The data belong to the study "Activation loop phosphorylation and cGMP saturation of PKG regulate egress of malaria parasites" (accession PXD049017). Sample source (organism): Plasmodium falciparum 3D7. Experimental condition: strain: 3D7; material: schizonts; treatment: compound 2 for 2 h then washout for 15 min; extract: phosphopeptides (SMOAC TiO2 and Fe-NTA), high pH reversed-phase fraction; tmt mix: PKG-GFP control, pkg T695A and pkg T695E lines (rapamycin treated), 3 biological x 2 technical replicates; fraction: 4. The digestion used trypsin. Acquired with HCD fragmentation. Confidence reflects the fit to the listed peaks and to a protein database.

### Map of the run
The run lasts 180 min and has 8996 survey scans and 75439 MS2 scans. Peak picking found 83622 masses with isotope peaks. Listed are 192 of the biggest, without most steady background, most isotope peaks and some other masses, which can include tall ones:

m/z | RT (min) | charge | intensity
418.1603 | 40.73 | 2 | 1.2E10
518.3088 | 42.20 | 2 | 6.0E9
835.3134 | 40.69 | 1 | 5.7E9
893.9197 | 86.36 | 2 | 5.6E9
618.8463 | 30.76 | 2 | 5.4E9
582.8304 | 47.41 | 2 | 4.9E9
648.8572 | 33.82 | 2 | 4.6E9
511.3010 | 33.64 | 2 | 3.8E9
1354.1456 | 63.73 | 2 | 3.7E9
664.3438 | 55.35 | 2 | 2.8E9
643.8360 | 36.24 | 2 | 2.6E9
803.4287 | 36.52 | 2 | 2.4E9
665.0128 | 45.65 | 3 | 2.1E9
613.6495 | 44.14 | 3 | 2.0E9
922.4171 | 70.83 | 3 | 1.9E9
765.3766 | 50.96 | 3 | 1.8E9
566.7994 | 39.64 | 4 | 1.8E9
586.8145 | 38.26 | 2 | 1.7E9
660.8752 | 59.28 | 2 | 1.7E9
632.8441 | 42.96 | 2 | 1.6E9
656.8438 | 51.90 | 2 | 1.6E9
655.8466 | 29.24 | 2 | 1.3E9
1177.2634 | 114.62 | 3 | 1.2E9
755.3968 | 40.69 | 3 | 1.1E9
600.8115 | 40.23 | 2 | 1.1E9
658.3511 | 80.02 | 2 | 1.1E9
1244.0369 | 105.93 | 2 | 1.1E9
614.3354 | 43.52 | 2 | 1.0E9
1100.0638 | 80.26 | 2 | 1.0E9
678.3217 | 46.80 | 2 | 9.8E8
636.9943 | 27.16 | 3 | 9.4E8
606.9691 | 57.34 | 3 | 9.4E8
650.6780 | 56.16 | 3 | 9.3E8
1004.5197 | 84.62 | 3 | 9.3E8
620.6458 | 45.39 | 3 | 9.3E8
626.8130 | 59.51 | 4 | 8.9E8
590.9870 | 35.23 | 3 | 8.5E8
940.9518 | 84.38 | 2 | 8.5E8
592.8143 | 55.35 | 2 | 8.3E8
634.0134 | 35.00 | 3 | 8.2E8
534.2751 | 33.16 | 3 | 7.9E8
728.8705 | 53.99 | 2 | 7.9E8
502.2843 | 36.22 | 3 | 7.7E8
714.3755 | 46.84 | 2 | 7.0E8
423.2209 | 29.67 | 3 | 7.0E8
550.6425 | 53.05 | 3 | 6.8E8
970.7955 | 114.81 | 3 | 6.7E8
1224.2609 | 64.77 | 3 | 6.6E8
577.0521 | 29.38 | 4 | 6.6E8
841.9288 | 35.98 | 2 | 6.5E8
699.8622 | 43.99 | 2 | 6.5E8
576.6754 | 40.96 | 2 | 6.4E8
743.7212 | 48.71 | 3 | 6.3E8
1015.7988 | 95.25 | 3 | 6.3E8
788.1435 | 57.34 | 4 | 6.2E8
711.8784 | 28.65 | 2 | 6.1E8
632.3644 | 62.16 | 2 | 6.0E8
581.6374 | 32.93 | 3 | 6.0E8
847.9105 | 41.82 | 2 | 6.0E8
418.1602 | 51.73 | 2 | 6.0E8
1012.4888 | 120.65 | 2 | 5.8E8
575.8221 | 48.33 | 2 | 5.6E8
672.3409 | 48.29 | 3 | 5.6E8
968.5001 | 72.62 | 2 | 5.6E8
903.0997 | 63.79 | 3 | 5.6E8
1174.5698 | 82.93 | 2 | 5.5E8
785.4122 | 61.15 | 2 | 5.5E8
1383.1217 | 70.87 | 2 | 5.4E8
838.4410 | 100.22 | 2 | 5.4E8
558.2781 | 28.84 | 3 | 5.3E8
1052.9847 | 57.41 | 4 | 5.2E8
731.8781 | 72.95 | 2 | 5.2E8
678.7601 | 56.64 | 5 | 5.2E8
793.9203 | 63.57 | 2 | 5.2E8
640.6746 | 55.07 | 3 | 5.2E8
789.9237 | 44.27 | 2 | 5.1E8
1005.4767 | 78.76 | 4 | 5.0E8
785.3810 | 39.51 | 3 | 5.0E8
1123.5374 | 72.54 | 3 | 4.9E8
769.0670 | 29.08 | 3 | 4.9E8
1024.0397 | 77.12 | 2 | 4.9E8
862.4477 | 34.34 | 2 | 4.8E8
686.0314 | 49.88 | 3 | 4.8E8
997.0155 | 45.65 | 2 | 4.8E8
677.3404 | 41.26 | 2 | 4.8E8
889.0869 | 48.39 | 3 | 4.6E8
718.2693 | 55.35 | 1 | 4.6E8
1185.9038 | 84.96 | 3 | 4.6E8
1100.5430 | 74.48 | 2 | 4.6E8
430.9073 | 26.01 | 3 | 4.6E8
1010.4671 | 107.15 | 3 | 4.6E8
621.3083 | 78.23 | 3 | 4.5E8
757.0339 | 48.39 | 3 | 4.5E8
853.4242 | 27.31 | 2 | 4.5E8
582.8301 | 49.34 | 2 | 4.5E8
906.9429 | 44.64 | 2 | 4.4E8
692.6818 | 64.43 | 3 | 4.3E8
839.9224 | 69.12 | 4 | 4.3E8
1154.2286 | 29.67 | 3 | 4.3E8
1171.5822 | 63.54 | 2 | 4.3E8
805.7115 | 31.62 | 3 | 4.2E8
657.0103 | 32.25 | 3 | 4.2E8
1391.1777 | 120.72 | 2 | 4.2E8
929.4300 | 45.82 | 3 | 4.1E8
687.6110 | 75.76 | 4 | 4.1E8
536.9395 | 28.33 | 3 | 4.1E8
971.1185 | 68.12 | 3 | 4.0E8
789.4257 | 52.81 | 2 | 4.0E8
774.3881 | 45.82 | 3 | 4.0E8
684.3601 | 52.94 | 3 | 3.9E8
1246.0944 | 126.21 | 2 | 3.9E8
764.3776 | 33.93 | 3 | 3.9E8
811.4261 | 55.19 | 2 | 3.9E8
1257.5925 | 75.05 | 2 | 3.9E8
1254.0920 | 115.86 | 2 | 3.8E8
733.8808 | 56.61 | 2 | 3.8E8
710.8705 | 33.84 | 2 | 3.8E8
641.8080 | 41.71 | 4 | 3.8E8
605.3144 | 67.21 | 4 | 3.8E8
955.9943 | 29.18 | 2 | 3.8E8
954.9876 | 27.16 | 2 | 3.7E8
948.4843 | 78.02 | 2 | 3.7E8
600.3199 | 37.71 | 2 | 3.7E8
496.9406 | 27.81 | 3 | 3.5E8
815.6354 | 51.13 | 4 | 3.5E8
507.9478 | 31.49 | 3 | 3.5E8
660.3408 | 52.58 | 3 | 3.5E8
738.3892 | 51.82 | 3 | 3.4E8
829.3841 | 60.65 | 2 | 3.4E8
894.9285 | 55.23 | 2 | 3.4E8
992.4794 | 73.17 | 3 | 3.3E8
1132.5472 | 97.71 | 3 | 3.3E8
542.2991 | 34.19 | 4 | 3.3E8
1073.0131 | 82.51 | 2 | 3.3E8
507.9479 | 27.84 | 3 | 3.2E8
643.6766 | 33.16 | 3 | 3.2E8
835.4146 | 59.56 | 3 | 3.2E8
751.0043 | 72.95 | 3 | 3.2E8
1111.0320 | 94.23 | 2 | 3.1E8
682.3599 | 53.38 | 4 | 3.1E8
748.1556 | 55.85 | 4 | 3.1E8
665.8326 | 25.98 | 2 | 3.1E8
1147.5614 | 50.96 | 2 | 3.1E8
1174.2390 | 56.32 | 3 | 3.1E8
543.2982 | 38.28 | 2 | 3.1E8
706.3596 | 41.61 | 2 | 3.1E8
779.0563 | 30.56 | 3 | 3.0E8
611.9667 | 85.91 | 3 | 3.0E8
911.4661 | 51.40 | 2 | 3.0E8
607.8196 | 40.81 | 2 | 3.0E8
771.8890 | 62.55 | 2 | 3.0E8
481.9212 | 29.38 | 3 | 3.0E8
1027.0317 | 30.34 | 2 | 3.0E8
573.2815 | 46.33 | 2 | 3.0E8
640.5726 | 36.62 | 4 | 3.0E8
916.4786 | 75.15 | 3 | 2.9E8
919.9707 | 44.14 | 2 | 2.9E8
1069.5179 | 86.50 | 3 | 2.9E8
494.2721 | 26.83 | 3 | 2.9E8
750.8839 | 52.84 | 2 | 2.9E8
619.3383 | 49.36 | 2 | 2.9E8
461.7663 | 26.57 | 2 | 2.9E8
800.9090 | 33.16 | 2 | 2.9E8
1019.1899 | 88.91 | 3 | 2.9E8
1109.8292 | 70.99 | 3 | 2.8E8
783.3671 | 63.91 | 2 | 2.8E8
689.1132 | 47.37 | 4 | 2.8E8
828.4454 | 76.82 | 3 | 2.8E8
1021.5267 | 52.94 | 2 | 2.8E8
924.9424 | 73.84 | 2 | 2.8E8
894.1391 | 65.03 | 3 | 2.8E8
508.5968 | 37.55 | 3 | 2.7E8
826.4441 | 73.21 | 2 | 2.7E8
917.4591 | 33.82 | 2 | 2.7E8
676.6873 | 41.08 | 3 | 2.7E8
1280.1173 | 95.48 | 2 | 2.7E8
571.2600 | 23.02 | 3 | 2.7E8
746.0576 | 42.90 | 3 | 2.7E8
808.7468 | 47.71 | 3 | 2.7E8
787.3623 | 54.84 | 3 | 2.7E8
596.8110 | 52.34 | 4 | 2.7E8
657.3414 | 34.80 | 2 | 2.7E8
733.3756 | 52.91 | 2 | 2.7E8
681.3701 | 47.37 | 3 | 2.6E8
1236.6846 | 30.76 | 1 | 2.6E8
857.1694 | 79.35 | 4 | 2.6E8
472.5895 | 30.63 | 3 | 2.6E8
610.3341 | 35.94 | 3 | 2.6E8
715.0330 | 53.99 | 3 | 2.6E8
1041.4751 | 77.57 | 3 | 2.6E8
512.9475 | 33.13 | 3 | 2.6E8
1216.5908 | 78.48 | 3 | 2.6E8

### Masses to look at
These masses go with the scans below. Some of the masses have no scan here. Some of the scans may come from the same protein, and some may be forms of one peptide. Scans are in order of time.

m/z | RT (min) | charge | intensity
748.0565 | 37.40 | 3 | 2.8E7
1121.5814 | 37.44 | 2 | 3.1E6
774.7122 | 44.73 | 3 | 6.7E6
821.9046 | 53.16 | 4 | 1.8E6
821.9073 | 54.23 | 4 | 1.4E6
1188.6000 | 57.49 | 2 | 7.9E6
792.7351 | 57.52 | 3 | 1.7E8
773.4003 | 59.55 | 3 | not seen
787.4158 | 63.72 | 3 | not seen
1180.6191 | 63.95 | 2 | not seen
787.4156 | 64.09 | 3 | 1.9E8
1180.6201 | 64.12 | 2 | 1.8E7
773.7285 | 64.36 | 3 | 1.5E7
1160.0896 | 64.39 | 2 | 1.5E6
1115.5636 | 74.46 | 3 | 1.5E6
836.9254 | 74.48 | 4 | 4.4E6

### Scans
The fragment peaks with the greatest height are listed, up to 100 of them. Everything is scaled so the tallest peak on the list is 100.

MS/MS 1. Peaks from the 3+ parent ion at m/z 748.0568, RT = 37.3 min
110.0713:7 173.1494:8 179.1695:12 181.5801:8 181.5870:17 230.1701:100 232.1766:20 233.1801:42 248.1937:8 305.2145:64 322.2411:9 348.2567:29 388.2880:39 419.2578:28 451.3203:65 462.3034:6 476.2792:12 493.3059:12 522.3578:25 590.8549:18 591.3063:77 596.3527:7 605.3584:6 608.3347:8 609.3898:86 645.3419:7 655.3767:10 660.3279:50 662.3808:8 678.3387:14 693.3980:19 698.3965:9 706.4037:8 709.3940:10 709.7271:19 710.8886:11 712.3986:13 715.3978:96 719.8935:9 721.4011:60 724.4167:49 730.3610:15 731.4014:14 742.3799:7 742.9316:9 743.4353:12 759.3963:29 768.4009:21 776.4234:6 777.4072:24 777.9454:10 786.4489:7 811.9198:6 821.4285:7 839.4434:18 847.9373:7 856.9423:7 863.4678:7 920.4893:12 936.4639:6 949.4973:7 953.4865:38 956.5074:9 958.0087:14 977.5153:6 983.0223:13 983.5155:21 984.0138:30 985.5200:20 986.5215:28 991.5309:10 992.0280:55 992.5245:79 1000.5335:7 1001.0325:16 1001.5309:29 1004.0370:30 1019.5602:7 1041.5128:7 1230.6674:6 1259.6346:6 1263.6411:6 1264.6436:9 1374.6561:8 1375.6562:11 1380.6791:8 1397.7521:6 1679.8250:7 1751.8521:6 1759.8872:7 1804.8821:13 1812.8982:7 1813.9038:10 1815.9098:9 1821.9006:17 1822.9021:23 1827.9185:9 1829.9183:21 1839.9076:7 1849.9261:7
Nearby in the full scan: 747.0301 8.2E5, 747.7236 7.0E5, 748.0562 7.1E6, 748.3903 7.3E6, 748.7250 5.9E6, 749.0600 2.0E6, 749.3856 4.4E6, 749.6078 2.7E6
Best match: [+304.2071]-NGDS[+79.9663]VK[+304.2071]NDDSAK[+304.2071]
Assignment confidence: 0.99
Other contenders: none found
Source protein: Probable cytosolic iron-sulfur protein assembly protein CIAO1 homolog (PF3D7_1209400, Q8I5V5)
Fragment annotation: 305.2145 (intact tag), 419.2578 (b(1)), 451.3203 (y(1)), 476.2792 (b(2)), 522.3578 (y(2)), 591.3063 (b(3)), 596.3527 (b(6)-98^2), 609.3898 (y(3)), 645.3419 (b(6)^2), 660.3279 (b(4)-98), 662.3808 (int(K[+304.2071]ND)), 693.3980 (y(7)^2), 706.4037 (y(4)-18), 710.8886 (b(8)-98^2), 715.3978 (prec-98^3), 724.4167 (y(4)), 742.3799 (prec-17^3), 742.9316 (y(8)^2), 743.4353 (y(8)^2+i), 759.3963 (b(5)-98), 768.4009 (b(9)-98^2), 777.4072 (int(K[+304.2071]NDD)), 811.9198 (b(10)-98^2), 821.4285 (y(5)-18), 839.4434 (y(5)), 863.4678 (y(11)-98^2), 936.4639 (y(6)-17), 953.4865 (y(6))

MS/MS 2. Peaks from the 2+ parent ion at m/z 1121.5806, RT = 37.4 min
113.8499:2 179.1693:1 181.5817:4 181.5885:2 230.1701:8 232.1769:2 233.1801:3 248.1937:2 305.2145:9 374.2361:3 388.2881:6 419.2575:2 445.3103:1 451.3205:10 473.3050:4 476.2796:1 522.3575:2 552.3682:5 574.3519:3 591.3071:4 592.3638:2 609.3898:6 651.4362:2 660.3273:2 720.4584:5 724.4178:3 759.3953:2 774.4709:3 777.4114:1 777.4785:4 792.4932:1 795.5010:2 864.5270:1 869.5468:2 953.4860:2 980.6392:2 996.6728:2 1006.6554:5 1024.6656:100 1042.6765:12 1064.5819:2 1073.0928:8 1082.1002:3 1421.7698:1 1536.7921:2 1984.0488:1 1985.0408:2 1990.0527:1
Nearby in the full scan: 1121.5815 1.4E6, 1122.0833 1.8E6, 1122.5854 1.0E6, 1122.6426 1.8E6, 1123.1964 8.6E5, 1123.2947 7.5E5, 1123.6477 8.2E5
The same neutral mass as scan 1, at another charge and at about the same time. Shared peaks include scan 1's b(1), b(2), b(3), y(1), y(2), y(3), y(4) and y(6).
Best match: [+304.2071]-NGDS[+79.9663]VK[+304.2071]NDDSAK[+304.2071]
Assignment confidence: 0.90
Other contenders: none found
Source protein: Probable cytosolic iron-sulfur protein assembly protein CIAO1 homolog (PF3D7_1209400, Q8I5V5)
Fragment annotation: 305.2145 (intact tag), 419.2575 (b(1)), 451.3205 (y(1)), 476.2796 (b(2)), 522.3575 (y(2)), 591.3071 (b(3)), 592.3638 (y(3)-17), 609.3898 (y(3)), 660.3273 (b(4)-98), 724.4178 (y(4)), 759.3953 (b(5)-98), 953.4860 (y(6))

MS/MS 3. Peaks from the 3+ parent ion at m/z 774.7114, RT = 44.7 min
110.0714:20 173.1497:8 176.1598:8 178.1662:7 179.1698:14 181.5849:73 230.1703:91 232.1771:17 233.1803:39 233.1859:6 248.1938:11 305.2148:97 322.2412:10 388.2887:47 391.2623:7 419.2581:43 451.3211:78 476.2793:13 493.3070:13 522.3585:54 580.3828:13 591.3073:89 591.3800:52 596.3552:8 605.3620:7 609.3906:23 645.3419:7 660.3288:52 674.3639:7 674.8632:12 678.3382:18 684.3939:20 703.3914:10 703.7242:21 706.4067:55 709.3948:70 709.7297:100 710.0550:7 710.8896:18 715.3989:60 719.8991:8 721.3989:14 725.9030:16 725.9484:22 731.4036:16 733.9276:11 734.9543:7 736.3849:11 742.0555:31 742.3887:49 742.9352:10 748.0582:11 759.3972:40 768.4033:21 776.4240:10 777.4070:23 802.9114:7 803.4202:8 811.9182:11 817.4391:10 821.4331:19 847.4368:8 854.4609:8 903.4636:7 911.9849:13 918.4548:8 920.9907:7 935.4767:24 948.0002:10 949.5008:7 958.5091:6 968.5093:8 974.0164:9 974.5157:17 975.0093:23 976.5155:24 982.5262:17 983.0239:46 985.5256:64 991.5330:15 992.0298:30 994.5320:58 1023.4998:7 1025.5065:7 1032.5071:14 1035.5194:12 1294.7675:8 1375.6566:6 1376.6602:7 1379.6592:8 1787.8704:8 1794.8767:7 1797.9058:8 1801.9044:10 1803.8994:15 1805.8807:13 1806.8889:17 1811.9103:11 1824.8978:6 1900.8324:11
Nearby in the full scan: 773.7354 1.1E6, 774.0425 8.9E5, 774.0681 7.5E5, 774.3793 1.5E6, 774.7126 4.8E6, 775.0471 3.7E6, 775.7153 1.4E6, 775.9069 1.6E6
Against scan 1, the neutral mass is about 79.96 Da heavier. Shared peaks include that scan's b(1), b(2), b(3), b(6)^2, y(1) and y(2).
Best match: [+304.2071]-NGDS[+79.9663]VK[+304.2071]NDDS[+79.9663]AK[+304.2071]
Assignment confidence: 0.99
Other contenders: none found
Source protein: Probable cytosolic iron-sulfur protein assembly protein CIAO1 homolog (PF3D7_1209400, Q8I5V5)
Fragment annotation: 305.2148 (intact tag), 391.2623 (a(1)), 419.2581 (b(1)), 451.3211 (y(1)), 476.2793 (b(2)), 522.3585 (y(2)), 591.3073 (b(3)), 591.3800 (y(3)-98), 596.3552 (b(6)-98^2), 645.3419 (b(6)^2), 660.3288 (b(4)-98), 684.3939 (y(7)-98^2), 706.4067 (y(4)-98), 710.8896 (b(8)-98^2), 733.9276 (y(8)-98^2), 742.0555 (prec-98^3), 742.3887 (prec-98^3+i), 759.3972 (b(5)-98), 768.4033 (b(9)-98^2), 777.4070 (int(K[+304.2071]NDD)), 821.4331 (y(5)-98), 935.4767 (y(6)-98), 1805.8807 (y(11)-98), 1806.8889 (y(11)-98+i)

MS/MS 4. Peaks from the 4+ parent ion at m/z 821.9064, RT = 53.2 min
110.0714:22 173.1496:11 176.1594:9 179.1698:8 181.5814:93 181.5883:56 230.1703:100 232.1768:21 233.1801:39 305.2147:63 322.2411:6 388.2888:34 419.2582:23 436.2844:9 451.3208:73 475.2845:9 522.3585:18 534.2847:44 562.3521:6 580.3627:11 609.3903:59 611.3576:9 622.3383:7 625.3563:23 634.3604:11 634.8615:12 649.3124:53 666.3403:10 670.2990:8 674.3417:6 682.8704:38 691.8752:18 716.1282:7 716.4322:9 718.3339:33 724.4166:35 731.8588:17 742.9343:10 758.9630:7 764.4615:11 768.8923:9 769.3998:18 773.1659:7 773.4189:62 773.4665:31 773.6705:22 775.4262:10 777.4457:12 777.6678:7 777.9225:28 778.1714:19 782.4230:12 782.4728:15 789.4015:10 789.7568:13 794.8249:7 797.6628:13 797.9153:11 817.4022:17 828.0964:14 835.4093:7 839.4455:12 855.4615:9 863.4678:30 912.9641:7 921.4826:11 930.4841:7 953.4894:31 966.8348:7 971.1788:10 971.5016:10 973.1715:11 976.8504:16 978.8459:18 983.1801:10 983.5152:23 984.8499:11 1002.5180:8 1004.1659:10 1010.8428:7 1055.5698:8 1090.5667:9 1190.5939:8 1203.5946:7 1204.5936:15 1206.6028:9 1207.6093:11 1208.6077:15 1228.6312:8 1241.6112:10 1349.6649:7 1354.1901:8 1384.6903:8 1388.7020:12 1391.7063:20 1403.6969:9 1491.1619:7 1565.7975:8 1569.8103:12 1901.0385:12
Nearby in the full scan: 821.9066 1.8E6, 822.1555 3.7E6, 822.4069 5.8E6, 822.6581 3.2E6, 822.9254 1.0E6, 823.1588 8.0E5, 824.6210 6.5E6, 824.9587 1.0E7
Relative to scan 3, the neutral mass is about 962.48 Da heavier. The peaks in common include that scan's b(1), y(1) and y(2).
Best match: [+304.2071]-NDDS[+79.9663]VK[+304.2071]NGDS[+79.9663]VK[+304.2071]NDDSAK[+304.2071]
Assignment confidence: 0.99
Other contenders: none found
Source protein: Probable cytosolic iron-sulfur protein assembly protein CIAO1 homolog (PF3D7_1209400, Q8I5V5)
Fragment annotation: 305.2147 (intact tag), 419.2582 (b(1)), 451.3208 (y(1)), 522.3585 (y(2)), 534.2847 (b(2)), 609.3903 (y(3)), 625.3563 (b(6)-98^2), 649.3124 (b(3)), 674.3417 (b(6)^2), 718.3339 (b(4)-98), 724.4166 (y(4)), 742.9343 (y(8)^2), 777.4457 (y(9)-98^2), 839.4455 (y(5)), 863.4678 (y(11)-98^2), 953.4894 (y(6)), 1384.6903 (y(17)-98^2)

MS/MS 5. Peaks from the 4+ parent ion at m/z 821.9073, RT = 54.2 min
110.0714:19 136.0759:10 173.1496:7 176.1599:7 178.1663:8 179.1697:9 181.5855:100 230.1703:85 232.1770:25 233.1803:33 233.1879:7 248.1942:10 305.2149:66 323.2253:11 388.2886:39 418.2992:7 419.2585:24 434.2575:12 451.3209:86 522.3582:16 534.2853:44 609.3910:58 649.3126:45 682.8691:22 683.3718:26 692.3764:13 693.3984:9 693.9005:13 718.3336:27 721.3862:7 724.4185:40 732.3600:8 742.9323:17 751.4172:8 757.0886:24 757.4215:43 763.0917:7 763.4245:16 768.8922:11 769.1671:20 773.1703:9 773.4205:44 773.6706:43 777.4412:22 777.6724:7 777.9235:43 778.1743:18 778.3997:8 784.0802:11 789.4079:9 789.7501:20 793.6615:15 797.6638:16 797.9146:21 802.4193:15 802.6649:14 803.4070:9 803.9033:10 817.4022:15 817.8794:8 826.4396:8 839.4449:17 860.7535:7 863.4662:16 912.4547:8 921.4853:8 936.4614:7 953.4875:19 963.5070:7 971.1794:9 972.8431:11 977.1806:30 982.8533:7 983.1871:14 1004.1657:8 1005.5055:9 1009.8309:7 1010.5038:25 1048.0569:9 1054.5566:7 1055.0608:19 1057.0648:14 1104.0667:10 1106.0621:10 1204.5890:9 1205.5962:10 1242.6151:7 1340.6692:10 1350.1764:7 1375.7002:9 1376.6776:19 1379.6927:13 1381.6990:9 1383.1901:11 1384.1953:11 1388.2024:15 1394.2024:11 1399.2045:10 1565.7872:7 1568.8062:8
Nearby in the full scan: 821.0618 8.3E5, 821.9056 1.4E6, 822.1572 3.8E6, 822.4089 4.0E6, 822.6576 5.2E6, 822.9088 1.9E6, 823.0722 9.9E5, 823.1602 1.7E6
The same precursor as scan 4. Shared peaks include scan 4's b(3), y(1), y(2), y(3), y(4), y(5), y(6) and y(8)^2.
Best match: [+304.2071]-NDDS[+79.9663]VK[+304.2071]NGDS[+79.9663]VK[+304.2071]NDDSAK[+304.2071]
Assignment confidence: 0.99
Other contenders: none found
Source protein: Probable cytosolic iron-sulfur protein assembly protein CIAO1 homolog (PF3D7_1209400, Q8I5V5)
Fragment annotation: 305.2149 (intact tag), 419.2585 (b(1)), 451.3209 (y(1)), 522.3582 (y(2)), 534.2853 (b(2)), 609.3910 (y(3)), 649.3126 (b(3)), 693.3984 (y(7)^2), 693.9005 (y(7)^2+i), 718.3336 (b(4)-98), 724.4185 (y(4)), 742.9323 (y(8)^2), 777.4412 (y(9)-98^2), 826.4396 (y(9)^2), 839.4449 (y(5)), 863.4662 (y(11)-98^2), 912.4547 (y(11)^2), 936.4614 (y(6)-17), 953.4875 (y(6))

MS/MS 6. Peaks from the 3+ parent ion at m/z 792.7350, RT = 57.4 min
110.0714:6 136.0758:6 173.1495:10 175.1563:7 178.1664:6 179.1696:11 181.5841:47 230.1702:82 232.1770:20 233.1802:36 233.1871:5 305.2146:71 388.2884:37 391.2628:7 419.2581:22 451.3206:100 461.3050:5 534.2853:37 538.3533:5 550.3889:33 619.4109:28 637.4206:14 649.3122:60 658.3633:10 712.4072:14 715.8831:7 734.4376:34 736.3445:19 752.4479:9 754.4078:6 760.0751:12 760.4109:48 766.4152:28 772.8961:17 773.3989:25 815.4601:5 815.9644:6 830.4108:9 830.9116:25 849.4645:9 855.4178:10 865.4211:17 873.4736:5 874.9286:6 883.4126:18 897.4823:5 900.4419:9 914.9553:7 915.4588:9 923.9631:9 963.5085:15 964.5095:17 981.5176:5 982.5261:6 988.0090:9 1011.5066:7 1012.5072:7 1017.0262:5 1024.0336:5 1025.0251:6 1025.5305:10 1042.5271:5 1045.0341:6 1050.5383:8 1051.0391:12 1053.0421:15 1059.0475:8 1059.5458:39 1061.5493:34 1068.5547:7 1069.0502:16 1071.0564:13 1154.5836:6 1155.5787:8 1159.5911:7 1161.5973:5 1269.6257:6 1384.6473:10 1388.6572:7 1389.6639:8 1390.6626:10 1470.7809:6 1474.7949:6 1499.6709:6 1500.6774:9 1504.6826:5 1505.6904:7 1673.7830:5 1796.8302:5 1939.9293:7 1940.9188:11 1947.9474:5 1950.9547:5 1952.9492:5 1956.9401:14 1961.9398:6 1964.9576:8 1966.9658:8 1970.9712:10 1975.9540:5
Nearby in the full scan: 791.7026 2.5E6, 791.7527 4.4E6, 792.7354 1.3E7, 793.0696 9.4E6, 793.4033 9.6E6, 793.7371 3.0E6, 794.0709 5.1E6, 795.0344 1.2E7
Best match: [+304.2071]-NDDSFK[+304.2071]NDDS[+79.9663]VK[+304.2071]
Assignment confidence: 0.99
Other contenders: none found
Source protein: Probable cytosolic iron-sulfur protein assembly protein CIAO1 homolog (PF3D7_1209400, Q8I5V5)
Fragment annotation: 305.2146 (intact tag), 391.2628 (a(1)), 419.2581 (b(1)), 451.3206 (y(1)), 534.2853 (b(2)), 550.3889 (y(2)), 619.4109 (y(3)-98), 649.3122 (b(3)), 658.3633 (b(6)^2), 734.4376 (y(4)-98), 736.3445 (b(4)), 760.0751 (prec-98^3), 772.8961 (b(8)^2), 773.3989 (b(8)^2+i), 815.4601 (y(9)-98^2), 815.9644 (y(9)-98^2+i), 830.4108 (b(9)^2), 849.4645 (y(5)-98), 855.4178 (a(5)), 883.4126 (b(5)), 963.5085 (y(6)-98), 964.5095 (y(6)-98+i), 1939.9293 (y(11)-18), 1940.9188 (y(11)-17)

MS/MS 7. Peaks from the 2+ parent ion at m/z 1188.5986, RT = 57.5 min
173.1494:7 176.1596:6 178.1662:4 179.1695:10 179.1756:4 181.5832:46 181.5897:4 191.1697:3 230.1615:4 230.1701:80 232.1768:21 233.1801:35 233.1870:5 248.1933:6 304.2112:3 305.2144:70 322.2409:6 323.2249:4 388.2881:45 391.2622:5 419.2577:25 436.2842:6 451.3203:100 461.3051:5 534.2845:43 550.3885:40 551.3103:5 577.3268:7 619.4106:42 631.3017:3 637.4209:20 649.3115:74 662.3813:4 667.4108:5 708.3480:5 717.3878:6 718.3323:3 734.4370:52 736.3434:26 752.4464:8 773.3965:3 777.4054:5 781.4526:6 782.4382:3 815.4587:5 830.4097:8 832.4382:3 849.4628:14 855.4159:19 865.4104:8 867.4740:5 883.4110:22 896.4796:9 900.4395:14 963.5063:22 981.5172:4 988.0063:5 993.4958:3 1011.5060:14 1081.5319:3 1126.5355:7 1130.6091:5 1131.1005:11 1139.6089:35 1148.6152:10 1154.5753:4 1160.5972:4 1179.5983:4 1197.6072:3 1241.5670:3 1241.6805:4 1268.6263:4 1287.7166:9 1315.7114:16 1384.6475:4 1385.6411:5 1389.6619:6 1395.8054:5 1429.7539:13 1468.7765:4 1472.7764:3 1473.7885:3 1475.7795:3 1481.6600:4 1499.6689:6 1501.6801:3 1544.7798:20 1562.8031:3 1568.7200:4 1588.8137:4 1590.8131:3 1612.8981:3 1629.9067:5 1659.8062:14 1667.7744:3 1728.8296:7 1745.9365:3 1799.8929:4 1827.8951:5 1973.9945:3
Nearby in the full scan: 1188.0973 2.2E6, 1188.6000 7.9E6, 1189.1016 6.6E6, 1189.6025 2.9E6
The same neutral mass as scan 6, at another charge and at about the same time. Shared peaks include that scan's b(1), b(2), b(3), b(4), b(5), b(9)^2, y(1) and y(2).
Best match: [+304.2071]-NDDSFK[+304.2071]NDDS[+79.9663]VK[+304.2071]
Assignment confidence: 0.99
Other contenders: none found
Source protein: Probable cytosolic iron-sulfur protein assembly protein CIAO1 homolog (PF3D7_1209400, Q8I5V5)
Fragment annotation: 305.2144 (intact tag), 391.2622 (a(1)), 419.2577 (b(1)), 451.3203 (y(1)), 534.2845 (b(2)), 550.3885 (y(2)), 619.4106 (y(3)-98), 631.3017 (b(3)-18), 649.3115 (b(3)), 662.3813 (int(K[+304.2071]ND)), 667.4108 (int(SFK[+304.2071])), 708.3480 (a(4)), 717.3878 (y(3)), 718.3323 (b(4)-18), 734.4370 (y(4)-98), 736.3434 (b(4)), 777.4054 (int(K[+304.2071]NDD)), 781.4526 (int(SFK[+304.2071]N)), 782.4382 (int(DSFK[+304.2071])), 815.4587 (y(9)-98^2), 830.4097 (b(9)^2), 849.4628 (y(5)-98), 855.4159 (a(5)), 883.4110 (b(5)), 963.5063 (y(6)-98), 1139.6089 (prec-98^2), 1179.5983 (prec-18^2), 1287.7166 (a(6)), 1315.7114 (b(6)), 1395.8054 (y(7)-98), 1429.7539 (b(7)), 1475.7795 (y(7)-18), 1544.7798 (b(8)), 1629.9067 (y(9)-98), 1659.8062 (b(9)), 1728.8296 (b(10)-98), 1827.8951 (b(11)-98)

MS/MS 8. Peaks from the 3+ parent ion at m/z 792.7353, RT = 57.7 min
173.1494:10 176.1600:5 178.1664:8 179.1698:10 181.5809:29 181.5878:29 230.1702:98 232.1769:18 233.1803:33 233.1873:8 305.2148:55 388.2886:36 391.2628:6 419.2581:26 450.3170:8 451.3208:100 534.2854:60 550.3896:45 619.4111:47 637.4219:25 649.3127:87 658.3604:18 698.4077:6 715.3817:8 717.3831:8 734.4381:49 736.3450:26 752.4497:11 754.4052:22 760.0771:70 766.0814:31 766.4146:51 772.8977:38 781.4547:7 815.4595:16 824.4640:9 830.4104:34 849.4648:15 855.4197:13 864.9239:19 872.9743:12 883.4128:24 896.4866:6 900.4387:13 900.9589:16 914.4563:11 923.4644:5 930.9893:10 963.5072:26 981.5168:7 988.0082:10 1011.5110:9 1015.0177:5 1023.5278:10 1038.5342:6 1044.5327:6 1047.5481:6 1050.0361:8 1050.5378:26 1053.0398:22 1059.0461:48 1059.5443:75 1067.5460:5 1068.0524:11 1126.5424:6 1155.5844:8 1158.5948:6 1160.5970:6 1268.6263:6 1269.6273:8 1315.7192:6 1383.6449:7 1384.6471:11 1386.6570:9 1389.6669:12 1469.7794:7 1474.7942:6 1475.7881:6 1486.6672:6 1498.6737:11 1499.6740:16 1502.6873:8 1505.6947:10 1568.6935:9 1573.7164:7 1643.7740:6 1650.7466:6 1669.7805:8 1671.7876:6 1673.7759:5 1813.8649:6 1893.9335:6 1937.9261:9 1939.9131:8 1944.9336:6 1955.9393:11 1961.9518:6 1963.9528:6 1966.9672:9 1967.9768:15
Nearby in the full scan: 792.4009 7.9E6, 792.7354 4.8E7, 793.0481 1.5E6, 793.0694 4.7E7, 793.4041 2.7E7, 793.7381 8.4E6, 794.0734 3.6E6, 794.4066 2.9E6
Same precursor as scan 6 and at about the same time. Shared peaks include scan 6's b(3), b(4), b(5), b(6)^2, b(8)^2, b(9)^2, y(1) and y(2).
Best match: [+304.2071]-NDDSFK[+304.2071]NDDS[+79.9663]VK[+304.2071]
Assignment confidence: 0.99
Other contenders: none found
Source protein: Probable cytosolic iron-sulfur protein assembly protein CIAO1 homolog (PF3D7_1209400, Q8I5V5)
Fragment annotation: 305.2148 (intact tag), 391.2628 (a(1)), 419.2581 (b(1)), 451.3208 (y(1)), 534.2854 (b(2)), 550.3896 (y(2)), 619.4111 (y(3)-98), 649.3127 (b(3)), 658.3604 (b(6)^2), 698.4077 (y(7)-98^2), 715.3817 (b(7)^2), 717.3831 (y(3)), 734.4381 (y(4)-98), 736.3450 (b(4)), 760.0771 (prec-98^3), 772.8977 (b(8)^2), 781.4547 (int(SFK[+304.2071]N)), 815.4595 (y(9)-98^2), 830.4104 (b(9)^2), 849.4648 (y(5)-98), 855.4197 (a(5)), 864.9239 (b(10)-98^2), 872.9743 (y(10)-98^2), 883.4128 (b(5)), 914.4563 (b(11)-98^2), 963.5072 (y(6)-98), 1315.7192 (b(6)), 1475.7881 (y(7)-18)

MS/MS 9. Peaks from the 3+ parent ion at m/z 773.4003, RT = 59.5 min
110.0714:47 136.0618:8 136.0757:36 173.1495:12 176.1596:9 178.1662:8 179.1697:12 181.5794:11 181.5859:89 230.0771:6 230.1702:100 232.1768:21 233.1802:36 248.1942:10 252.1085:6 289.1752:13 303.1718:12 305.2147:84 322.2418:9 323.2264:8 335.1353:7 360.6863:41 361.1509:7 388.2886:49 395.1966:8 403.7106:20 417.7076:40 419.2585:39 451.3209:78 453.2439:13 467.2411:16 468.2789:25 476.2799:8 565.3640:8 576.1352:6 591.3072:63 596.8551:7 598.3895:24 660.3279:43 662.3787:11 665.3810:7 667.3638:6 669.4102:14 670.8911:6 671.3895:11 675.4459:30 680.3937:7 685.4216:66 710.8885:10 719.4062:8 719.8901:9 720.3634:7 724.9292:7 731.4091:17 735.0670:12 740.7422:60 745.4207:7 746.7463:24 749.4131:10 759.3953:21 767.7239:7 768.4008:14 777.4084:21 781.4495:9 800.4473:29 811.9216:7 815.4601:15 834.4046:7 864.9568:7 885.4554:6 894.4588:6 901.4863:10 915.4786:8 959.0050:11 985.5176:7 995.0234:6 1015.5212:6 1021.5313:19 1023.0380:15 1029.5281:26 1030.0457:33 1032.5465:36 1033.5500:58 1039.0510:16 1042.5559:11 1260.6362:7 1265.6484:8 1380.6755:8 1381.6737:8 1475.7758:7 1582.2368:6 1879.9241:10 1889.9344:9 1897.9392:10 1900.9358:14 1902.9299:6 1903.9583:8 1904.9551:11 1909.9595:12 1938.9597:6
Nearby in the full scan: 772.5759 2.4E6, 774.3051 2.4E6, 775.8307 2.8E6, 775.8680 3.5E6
Best match: [+304.2071]-NGDS[+79.9663]VK[+304.2071]NDDSFK[+304.2071]
Assignment confidence: 0.99
Other contenders: none found
Source protein: Probable cytosolic iron-sulfur protein assembly protein CIAO1 homolog (PF3D7_1209400, Q8I5V5)
Fragment annotation: 305.2147 (intact tag), 419.2585 (b(1)), 451.3209 (y(1)), 476.2799 (b(2)), 591.3072 (b(3)), 598.3895 (y(2)), 660.3279 (b(4)-98), 662.3787 (int(K[+304.2071]ND)), 685.4216 (y(3)), 710.8885 (b(8)-98^2), 731.4091 (y(7)^2), 740.7422 (prec-98^3), 759.3953 (b(5)-98), 767.7239 (prec-17^3), 768.4008 (b(9)-98^2), 777.4084 (int(K[+304.2071]NDD)), 800.4473 (y(4)), 811.9216 (b(10)-98^2), 815.4601 (y(9)-98^2), 885.4554 (b(11)-98^2), 901.4863 (y(11)-98^2), 915.4786 (y(5)), 1029.5281 (y(6))

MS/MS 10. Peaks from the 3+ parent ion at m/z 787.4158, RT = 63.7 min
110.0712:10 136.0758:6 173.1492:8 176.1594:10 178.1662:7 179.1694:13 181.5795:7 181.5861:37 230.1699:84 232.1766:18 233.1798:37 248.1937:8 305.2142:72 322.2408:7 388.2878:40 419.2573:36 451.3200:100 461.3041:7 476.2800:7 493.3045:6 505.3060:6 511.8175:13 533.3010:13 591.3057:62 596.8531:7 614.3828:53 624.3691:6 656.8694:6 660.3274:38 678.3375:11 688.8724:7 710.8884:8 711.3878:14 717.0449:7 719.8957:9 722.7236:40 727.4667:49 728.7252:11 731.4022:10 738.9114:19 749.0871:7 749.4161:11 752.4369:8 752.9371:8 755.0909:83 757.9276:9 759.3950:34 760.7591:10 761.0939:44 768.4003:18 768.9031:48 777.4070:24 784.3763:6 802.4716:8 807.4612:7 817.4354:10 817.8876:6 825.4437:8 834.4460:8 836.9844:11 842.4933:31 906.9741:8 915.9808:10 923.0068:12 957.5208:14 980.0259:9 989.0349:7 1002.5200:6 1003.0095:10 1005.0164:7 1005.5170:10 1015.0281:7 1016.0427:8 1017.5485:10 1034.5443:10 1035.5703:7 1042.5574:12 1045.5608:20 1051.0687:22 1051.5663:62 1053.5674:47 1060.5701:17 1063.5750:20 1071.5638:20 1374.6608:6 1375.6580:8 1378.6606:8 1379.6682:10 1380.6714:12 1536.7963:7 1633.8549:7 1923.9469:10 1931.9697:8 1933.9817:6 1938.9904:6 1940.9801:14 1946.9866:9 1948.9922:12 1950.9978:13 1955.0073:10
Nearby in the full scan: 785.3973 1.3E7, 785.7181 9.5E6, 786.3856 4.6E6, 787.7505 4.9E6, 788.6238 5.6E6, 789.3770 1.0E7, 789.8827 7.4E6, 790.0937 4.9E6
Best match: [+304.2071]-NGDS[+79.9663]VK[+304.2071]NDDIYK[+304.2071]
Assignment confidence: 0.99
Other contenders: none found
Source protein: Probable cytosolic iron-sulfur protein assembly protein CIAO1 homolog (PF3D7_1209400, Q8I5V5)
Fragment annotation: 136.0758 (imm. Y), 305.2142 (intact tag), 419.2573 (b(1)), 451.3200 (y(1)), 476.2800 (b(2)), 591.3057 (b(3)), 614.3828 (y(2)), 660.3274 (b(4)-98), 710.8884 (b(8)-98^2), 711.3878 (b(8)-98^2+i), 727.4667 (y(3)), 752.4369 (y(7)^2), 752.9371 (y(7)^2+i), 759.3950 (b(5)-98), 768.4003 (b(9)-98^2), 777.4070 (int(K[+304.2071]NDD)), 842.4933 (y(4)), 957.5208 (y(5)), 1071.5638 (y(6))

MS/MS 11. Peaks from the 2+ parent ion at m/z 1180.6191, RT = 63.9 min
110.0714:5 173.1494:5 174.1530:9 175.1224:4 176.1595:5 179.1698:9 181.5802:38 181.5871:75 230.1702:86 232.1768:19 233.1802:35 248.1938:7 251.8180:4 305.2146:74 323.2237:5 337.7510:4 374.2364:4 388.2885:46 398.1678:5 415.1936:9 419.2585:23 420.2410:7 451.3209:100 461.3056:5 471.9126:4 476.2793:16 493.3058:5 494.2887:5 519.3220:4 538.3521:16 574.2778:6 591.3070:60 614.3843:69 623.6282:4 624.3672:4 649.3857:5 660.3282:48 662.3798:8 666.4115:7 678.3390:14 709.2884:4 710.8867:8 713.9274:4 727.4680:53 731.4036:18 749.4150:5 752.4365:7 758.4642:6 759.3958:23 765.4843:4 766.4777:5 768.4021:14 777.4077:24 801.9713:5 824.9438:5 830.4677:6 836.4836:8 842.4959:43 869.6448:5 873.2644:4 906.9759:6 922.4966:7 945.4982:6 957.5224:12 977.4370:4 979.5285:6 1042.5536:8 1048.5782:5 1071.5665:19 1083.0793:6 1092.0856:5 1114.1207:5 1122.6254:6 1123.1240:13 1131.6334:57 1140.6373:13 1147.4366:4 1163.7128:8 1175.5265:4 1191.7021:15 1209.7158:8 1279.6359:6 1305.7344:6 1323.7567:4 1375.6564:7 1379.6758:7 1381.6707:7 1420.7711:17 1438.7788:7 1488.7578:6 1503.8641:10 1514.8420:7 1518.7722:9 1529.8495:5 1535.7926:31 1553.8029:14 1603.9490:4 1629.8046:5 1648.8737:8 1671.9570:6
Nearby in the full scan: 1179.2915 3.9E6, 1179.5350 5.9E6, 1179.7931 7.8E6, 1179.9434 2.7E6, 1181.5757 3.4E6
Same neutral mass as scan 10, in a different charge state and at about the same time. Recurring here: that scan's b(3), y(1), y(2), y(3), y(4), y(5), y(6) and y(7)^2.
Best match: [+304.2071]-NGDS[+79.9663]VK[+304.2071]NDDIYK[+304.2071]
Assignment confidence: 0.99
Other contenders: none found
Source protein: Probable cytosolic iron-sulfur protein assembly protein CIAO1 homolog (PF3D7_1209400, Q8I5V5)
Fragment annotation: 305.2146 (intact tag), 419.2585 (b(1)), 451.3209 (y(1)), 476.2793 (b(2)), 574.2778 (b(3)-17), 591.3070 (b(3)), 614.3843 (y(2)), 660.3282 (b(4)-98), 662.3798 (int(K[+304.2071]ND)), 710.8867 (b(8)-98^2), 727.4680 (y(3)), 752.4365 (y(7)^2), 759.3958 (b(5)-98), 768.4021 (b(9)-98^2), 777.4077 (int(K[+304.2071]NDD)), 801.9713 (y(8)^2), 824.9438 (b(10)-98^2), 836.4836 (y(9)-98^2), 842.4959 (y(4)), 957.5224 (y(5)), 1071.5665 (y(6)), 1131.6334 (prec-98^2), 1191.7021 (b(6)-98), 1305.7344 (b(7)-98), 1420.7711 (b(8)-98), 1503.8641 (y(7)), 1535.7926 (b(9)-98), 1648.8737 (b(10)-98), 1671.9570 (y(9)-98)

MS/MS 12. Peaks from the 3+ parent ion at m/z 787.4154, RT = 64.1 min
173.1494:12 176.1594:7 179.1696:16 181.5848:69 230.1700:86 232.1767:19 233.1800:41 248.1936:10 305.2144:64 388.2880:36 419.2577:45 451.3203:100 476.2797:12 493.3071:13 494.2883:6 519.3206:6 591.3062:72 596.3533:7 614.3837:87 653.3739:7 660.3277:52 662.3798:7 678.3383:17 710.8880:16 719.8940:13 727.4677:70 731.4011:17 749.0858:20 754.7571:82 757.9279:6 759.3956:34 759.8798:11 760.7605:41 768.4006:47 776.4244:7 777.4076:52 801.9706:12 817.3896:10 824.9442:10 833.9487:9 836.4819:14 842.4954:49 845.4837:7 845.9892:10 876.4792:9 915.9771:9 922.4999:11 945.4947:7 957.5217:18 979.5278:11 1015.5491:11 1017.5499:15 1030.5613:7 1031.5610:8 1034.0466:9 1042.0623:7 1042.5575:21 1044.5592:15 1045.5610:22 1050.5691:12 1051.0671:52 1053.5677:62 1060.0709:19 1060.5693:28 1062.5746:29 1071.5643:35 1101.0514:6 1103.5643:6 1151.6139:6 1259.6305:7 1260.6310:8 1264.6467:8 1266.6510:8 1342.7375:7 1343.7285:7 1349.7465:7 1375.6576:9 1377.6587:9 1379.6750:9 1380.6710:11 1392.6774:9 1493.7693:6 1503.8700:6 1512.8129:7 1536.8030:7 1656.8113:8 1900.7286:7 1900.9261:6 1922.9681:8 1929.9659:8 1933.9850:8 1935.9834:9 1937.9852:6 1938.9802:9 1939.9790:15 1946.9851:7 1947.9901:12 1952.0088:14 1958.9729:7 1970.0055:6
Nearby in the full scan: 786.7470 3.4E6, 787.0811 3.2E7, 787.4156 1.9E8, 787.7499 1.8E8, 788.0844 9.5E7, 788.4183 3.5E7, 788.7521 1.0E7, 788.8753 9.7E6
The same neutral mass as scan 11, at another charge and at about the same time. Shared peaks include scan 11's y(1), y(2), y(3), y(4), y(5), y(6), y(7) and y(8)^2.
Best match: [+304.2071]-NGDS[+79.9663]VK[+304.2071]NDDIYK[+304.2071]
Assignment confidence: 0.99
Other contenders: none found
Source protein: Probable cytosolic iron-sulfur protein assembly protein CIAO1 homolog (PF3D7_1209400, Q8I5V5)
Fragment annotation: 305.2144 (intact tag), 419.2577 (b(1)), 451.3203 (y(1)), 476.2797 (b(2)), 591.3062 (b(3)), 596.3533 (b(6)-98^2), 614.3837 (y(2)), 653.3739 (b(7)-98^2), 660.3277 (b(4)-98), 662.3798 (int(K[+304.2071]ND)), 710.8880 (b(8)-98^2), 727.4677 (y(3)), 754.7571 (prec-98^3), 759.3956 (b(5)-98), 759.8798 (b(8)^2), 768.4006 (b(9)-98^2), 777.4076 (int(K[+304.2071]NDD)), 801.9706 (y(8)^2), 817.3896 (b(9)^2), 824.9442 (b(10)-98^2), 836.4819 (y(9)-98^2), 842.4954 (y(4)), 922.4999 (y(11)-98^2), 957.5217 (y(5)), 1071.5643 (y(6)), 1503.8700 (y(7))

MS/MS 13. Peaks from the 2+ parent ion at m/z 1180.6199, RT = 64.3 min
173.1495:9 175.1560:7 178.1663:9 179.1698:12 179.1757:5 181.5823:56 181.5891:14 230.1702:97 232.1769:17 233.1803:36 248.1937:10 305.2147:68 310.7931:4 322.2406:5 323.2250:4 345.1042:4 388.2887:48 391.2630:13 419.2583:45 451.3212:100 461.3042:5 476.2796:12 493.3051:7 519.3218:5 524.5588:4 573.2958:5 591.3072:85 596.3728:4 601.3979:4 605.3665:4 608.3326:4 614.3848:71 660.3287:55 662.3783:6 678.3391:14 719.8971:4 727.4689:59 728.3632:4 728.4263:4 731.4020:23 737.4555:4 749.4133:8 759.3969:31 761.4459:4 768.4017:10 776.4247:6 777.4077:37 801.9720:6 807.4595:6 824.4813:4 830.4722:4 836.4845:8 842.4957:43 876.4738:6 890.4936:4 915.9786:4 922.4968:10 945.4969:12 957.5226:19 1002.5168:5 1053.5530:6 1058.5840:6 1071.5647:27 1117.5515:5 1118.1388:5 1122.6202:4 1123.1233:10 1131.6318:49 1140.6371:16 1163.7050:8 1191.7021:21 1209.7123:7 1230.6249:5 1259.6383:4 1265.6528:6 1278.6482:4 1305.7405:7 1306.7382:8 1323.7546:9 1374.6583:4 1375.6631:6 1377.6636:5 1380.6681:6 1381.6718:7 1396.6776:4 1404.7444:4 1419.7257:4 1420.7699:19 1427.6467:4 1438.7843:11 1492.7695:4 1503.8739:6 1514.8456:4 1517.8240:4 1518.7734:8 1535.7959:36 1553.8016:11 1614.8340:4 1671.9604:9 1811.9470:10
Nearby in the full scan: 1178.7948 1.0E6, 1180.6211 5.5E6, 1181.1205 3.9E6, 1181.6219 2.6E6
The same neutral mass as scan 10, at another charge. Recurring here: scan 10's b(2), b(3), y(1), y(2), y(3), y(4), y(5) and y(6).
Best match: [+304.2071]-NGDS[+79.9663]VK[+304.2071]NDDIYK[+304.2071]
Assignment confidence: 0.99
Other contenders: none found
Source protein: Probable cytosolic iron-sulfur protein assembly protein CIAO1 homolog (PF3D7_1209400, Q8I5V5)
Fragment annotation: 305.2147 (intact tag), 345.1042 (int(NDD)), 391.2630 (a(1)), 419.2583 (b(1)), 451.3212 (y(1)), 476.2796 (b(2)), 573.2958 (b(3)-18), 591.3072 (b(3)), 596.3728 (y(2)-18), 614.3848 (y(2)), 660.3287 (b(4)-98), 662.3783 (int(K[+304.2071]ND)), 727.4689 (y(3)), 759.3969 (b(5)-98), 761.4459 (int(VK[+304.2071]ND)), 768.4017 (b(9)-98^2), 777.4077 (int(K[+304.2071]NDD)), 801.9720 (y(8)^2), 824.4813 (y(4)-18), 836.4845 (y(9)-98^2), 842.4957 (y(4)), 876.4738 (y(9)-18^2), 957.5226 (y(5)), 1053.5530 (y(6)-18), 1071.5647 (y(6)), 1131.6318 (prec-98^2), 1191.7021 (b(6)-98), 1305.7405 (b(7)-98), 1306.7382 (b(7)-98+i), 1420.7699 (b(8)-98), 1503.8739 (y(7)), 1535.7959 (b(9)-98), 1671.9604 (y(9)-98), 1811.9470 (b(11)-98)

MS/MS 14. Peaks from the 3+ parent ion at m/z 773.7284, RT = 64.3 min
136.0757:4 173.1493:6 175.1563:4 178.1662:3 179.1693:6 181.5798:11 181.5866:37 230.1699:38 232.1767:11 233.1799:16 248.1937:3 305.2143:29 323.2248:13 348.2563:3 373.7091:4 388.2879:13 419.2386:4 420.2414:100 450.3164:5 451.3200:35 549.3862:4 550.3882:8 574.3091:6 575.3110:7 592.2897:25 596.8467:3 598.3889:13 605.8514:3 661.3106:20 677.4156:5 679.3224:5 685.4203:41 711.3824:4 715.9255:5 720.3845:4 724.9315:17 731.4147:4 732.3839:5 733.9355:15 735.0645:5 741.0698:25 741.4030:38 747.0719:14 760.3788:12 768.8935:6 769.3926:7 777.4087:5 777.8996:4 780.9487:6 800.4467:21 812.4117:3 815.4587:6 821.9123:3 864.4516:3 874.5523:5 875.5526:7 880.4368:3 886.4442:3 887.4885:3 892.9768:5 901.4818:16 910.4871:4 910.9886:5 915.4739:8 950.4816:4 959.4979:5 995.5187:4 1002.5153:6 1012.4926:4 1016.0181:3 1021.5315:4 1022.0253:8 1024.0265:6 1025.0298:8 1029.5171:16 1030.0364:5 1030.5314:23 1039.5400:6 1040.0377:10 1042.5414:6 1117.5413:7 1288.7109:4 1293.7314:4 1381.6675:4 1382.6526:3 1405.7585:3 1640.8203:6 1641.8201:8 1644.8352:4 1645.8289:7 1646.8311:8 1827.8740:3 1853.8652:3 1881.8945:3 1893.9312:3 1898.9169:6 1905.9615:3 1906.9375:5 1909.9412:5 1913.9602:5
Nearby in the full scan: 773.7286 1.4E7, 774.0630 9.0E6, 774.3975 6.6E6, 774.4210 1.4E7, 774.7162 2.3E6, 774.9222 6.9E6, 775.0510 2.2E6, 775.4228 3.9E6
Relative to scan 9, the neutral mass is about 0.98 Da heavier. The peaks in common include scan 9's y(1), y(2), y(3), y(4), y(5), y(6) and y(7)^2. Moved by the same mass: scan 9's b(1) to 420.2414, b(3) to 592.2897.
Best match: [+304.2071]-N[+0.9840]GDS[+79.9663]VK[+304.2071]NDDSFK[+304.2071]
Assignment confidence: 0.90
Other contenders: none found
Source protein: Probable cytosolic iron-sulfur protein assembly protein CIAO1 homolog (PF3D7_1209400, Q8I5V5)
Fragment annotation: 305.2143 (intact tag), 420.2414 (b(1)), 451.3200 (y(1)), 592.2897 (b(3)), 596.8467 (b(6)-98^2), 598.3889 (y(2)), 661.3106 (b(4)-98), 685.4203 (y(3)), 711.3824 (b(8)-98^2), 731.4147 (y(7)^2), 741.0698 (prec-98^3), 741.4030 (prec-98^3+i), 768.8935 (b(9)-98^2), 769.3926 (b(9)-98^2+i), 777.4087 (int(K[+304.2071]NDD)), 780.9487 (y(8)^2), 800.4467 (y(4)), 812.4117 (b(10)-98^2), 815.4587 (y(9)-98^2), 864.4516 (y(9)^2), 901.4818 (y(11)-98^2), 915.4739 (y(5)), 1012.4926 (y(6)-17), 1029.5171 (y(6))

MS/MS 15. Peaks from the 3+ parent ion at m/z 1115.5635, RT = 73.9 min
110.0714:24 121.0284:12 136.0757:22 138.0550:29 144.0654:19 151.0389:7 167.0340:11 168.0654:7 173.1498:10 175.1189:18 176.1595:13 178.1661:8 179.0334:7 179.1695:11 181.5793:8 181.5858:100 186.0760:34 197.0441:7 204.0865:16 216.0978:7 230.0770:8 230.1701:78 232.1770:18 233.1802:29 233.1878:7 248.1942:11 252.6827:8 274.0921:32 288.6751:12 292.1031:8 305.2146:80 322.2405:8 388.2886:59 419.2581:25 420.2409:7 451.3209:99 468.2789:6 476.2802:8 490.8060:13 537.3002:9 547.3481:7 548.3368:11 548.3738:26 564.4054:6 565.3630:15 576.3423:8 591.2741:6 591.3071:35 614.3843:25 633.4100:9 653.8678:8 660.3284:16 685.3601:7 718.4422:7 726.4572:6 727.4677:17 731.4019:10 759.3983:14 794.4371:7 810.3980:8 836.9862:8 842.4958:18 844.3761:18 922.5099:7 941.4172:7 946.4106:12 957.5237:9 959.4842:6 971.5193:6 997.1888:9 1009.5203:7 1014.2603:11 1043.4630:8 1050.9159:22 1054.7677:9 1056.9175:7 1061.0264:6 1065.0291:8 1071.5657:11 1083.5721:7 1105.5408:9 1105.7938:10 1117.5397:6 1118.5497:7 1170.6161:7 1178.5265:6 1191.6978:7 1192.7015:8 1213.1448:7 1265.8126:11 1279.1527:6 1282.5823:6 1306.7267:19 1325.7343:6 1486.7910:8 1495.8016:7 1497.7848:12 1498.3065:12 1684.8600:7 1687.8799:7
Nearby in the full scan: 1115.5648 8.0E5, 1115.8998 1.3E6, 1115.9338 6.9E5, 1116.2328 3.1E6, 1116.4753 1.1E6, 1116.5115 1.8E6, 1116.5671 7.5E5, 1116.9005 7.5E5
Against scan 10, this peptide measures about 984.44 Da heavier. The peaks in common include scan 10's b(2), b(3), y(1), y(2), y(3), y(4), y(5) and y(6).
Best match: [+304.2071]-NGDS[+79.9663]VK[+304.2071]NGDS[+79.9663]VK[+304.2071]NDDIYK[+304.2071]
Assignment confidence: 0.90
Other contenders: none found
Source protein: Probable cytosolic iron-sulfur protein assembly protein CIAO1 homolog (PF3D7_1209400, Q8I5V5)
Fragment annotation: 136.0757 (imm. Y), 305.2146 (intact tag), 419.2581 (b(1)), 451.3209 (y(1)), 476.2802 (b(2)), 591.3071 (b(3)), 614.3843 (y(2)), 660.3284 (b(4)-98), 727.4677 (y(3)), 759.3983 (b(5)-98), 842.4958 (y(4)), 922.5099 (y(11)-98^2), 957.5237 (y(5)), 1071.5657 (y(6)), 1191.6978 (b(6)-98), 1192.7015 (b(6)-98+i)

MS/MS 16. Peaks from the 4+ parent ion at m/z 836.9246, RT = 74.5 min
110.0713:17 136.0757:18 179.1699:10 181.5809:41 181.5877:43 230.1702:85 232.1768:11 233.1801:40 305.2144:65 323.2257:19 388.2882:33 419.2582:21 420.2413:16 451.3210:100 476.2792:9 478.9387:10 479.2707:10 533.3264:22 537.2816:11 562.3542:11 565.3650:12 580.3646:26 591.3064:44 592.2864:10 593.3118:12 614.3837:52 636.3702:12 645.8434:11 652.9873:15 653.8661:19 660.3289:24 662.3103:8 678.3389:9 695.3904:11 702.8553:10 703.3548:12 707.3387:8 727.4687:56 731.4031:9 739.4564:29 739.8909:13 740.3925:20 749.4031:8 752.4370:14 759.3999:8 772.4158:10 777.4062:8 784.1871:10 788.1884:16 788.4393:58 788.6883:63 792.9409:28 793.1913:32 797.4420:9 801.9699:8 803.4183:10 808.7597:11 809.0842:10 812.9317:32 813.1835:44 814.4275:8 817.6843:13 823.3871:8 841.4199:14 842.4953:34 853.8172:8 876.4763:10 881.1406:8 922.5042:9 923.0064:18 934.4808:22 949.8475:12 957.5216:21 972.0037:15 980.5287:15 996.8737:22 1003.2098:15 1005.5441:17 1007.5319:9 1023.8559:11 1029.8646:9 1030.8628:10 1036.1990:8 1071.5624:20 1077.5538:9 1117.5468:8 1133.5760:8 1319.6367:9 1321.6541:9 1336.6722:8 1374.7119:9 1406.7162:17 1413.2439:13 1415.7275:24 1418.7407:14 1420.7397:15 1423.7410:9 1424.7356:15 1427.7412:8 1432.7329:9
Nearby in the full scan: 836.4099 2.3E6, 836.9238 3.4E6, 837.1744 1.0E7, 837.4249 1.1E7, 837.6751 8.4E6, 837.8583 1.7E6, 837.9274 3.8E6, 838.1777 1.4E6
Same neutral mass as scan 15, at another charge. The peaks in common include that scan's b(2), b(3), y(1), y(2), y(3), y(4), y(5) and y(6).
Best match: [+304.2071]-NGDS[+79.9663]VK[+304.2071]NGDS[+79.9663]VK[+304.2071]NDDIYK[+304.2071]
Assignment confidence: 0.99
Other contenders: none found
Source protein: Probable cytosolic iron-sulfur protein assembly protein CIAO1 homolog (PF3D7_1209400, Q8I5V5)
Fragment annotation: 136.0757 (imm. Y), 305.2144 (intact tag), 419.2582 (b(1)), 451.3210 (y(1)), 476.2792 (b(2)), 591.3064 (b(3)), 614.3837 (y(2)), 660.3289 (b(4)-98), 727.4687 (y(3)), 752.4370 (y(7)^2), 759.3999 (b(5)-98), 777.4062 (int(K[+304.2071]NDD)), 801.9699 (y(8)^2), 842.4953 (y(4)), 922.5042 (y(11)-98^2), 923.0064 (y(11)-98^2+i), 957.5216 (y(5)), 1071.5624 (y(6))

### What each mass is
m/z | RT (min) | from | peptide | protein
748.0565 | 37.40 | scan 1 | [+304.2071]-NGDS[+79.9663]VK[+304.2071]NDDSAK[+304.2071] | Probable cytosolic iron-sulfur protein assembly protein CIAO1 homolog (Q8I5V5)
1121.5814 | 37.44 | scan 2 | [+304.2071]-NGDS[+79.9663]VK[+304.2071]NDDSAK[+304.2071] | Probable cytosolic iron-sulfur protein assembly protein CIAO1 homolog (Q8I5V5)
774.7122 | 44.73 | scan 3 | [+304.2071]-NGDS[+79.9663]VK[+304.2071]NDDS[+79.9663]AK[+304.2071] | Probable cytosolic iron-sulfur protein assembly protein CIAO1 homolog (Q8I5V5)
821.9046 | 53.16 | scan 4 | [+304.2071]-NDDS[+79.9663]VK[+304.2071]NGDS[+79.9663]VK[+304.2071]NDDSAK[+304.2071] | Probable cytosolic iron-sulfur protein assembly protein CIAO1 homolog (Q8I5V5)
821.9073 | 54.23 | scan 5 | [+304.2071]-NDDS[+79.9663]VK[+304.2071]NGDS[+79.9663]VK[+304.2071]NDDSAK[+304.2071] | Probable cytosolic iron-sulfur protein assembly protein CIAO1 homolog (Q8I5V5)
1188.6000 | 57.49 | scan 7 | [+304.2071]-NDDSFK[+304.2071]NDDS[+79.9663]VK[+304.2071] | Probable cytosolic iron-sulfur protein assembly protein CIAO1 homolog (Q8I5V5)
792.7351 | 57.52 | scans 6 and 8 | [+304.2071]-NDDSFK[+304.2071]NDDS[+79.9663]VK[+304.2071] | Probable cytosolic iron-sulfur protein assembly protein CIAO1 homolog (Q8I5V5)
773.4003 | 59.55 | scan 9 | [+304.2071]-NGDS[+79.9663]VK[+304.2071]NDDSFK[+304.2071] | Probable cytosolic iron-sulfur protein assembly protein CIAO1 homolog (Q8I5V5)
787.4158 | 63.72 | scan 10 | [+304.2071]-NGDS[+79.9663]VK[+304.2071]NDDIYK[+304.2071] | Probable cytosolic iron-sulfur protein assembly protein CIAO1 homolog (Q8I5V5)
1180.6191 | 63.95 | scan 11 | [+304.2071]-NGDS[+79.9663]VK[+304.2071]NDDIYK[+304.2071] | Probable cytosolic iron-sulfur protein assembly protein CIAO1 homolog (Q8I5V5)
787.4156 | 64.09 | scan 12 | [+304.2071]-NGDS[+79.9663]VK[+304.2071]NDDIYK[+304.2071] | Probable cytosolic iron-sulfur protein assembly protein CIAO1 homolog (Q8I5V5)
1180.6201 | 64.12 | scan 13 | [+304.2071]-NGDS[+79.9663]VK[+304.2071]NDDIYK[+304.2071] | Probable cytosolic iron-sulfur protein assembly protein CIAO1 homolog (Q8I5V5)
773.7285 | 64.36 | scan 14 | [+304.2071]-N[+0.9840]GDS[+79.9663]VK[+304.2071]NDDSFK[+304.2071] | Probable cytosolic iron-sulfur protein assembly protein CIAO1 homolog (Q8I5V5)
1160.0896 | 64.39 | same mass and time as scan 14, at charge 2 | [+304.2071]-N[+0.9840]GDS[+79.9663]VK[+304.2071]NDDSFK[+304.2071] | Probable cytosolic iron-sulfur protein assembly protein CIAO1 homolog (Q8I5V5)
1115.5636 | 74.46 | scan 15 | [+304.2071]-NGDS[+79.9663]VK[+304.2071]NGDS[+79.9663]VK[+304.2071]NDDIYK[+304.2071] | Probable cytosolic iron-sulfur protein assembly protein CIAO1 homolog (Q8I5V5)
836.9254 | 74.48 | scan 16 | [+304.2071]-NGDS[+79.9663]VK[+304.2071]NGDS[+79.9663]VK[+304.2071]NDDIYK[+304.2071] | Probable cytosolic iron-sulfur protein assembly protein CIAO1 homolog (Q8I5V5)

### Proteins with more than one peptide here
- Scans 1, 2, 3, 4, 5, 6, 7, 8, 9, 10, 11, 12, 13, 14, 15 and 16: 6 peptides of Probable cytosolic iron-sulfur protein assembly protein CIAO1 homolog (PF3D7_1209400, Q8I5V5). These scans cover residues 180-215 and 228-245 of its 792 residues.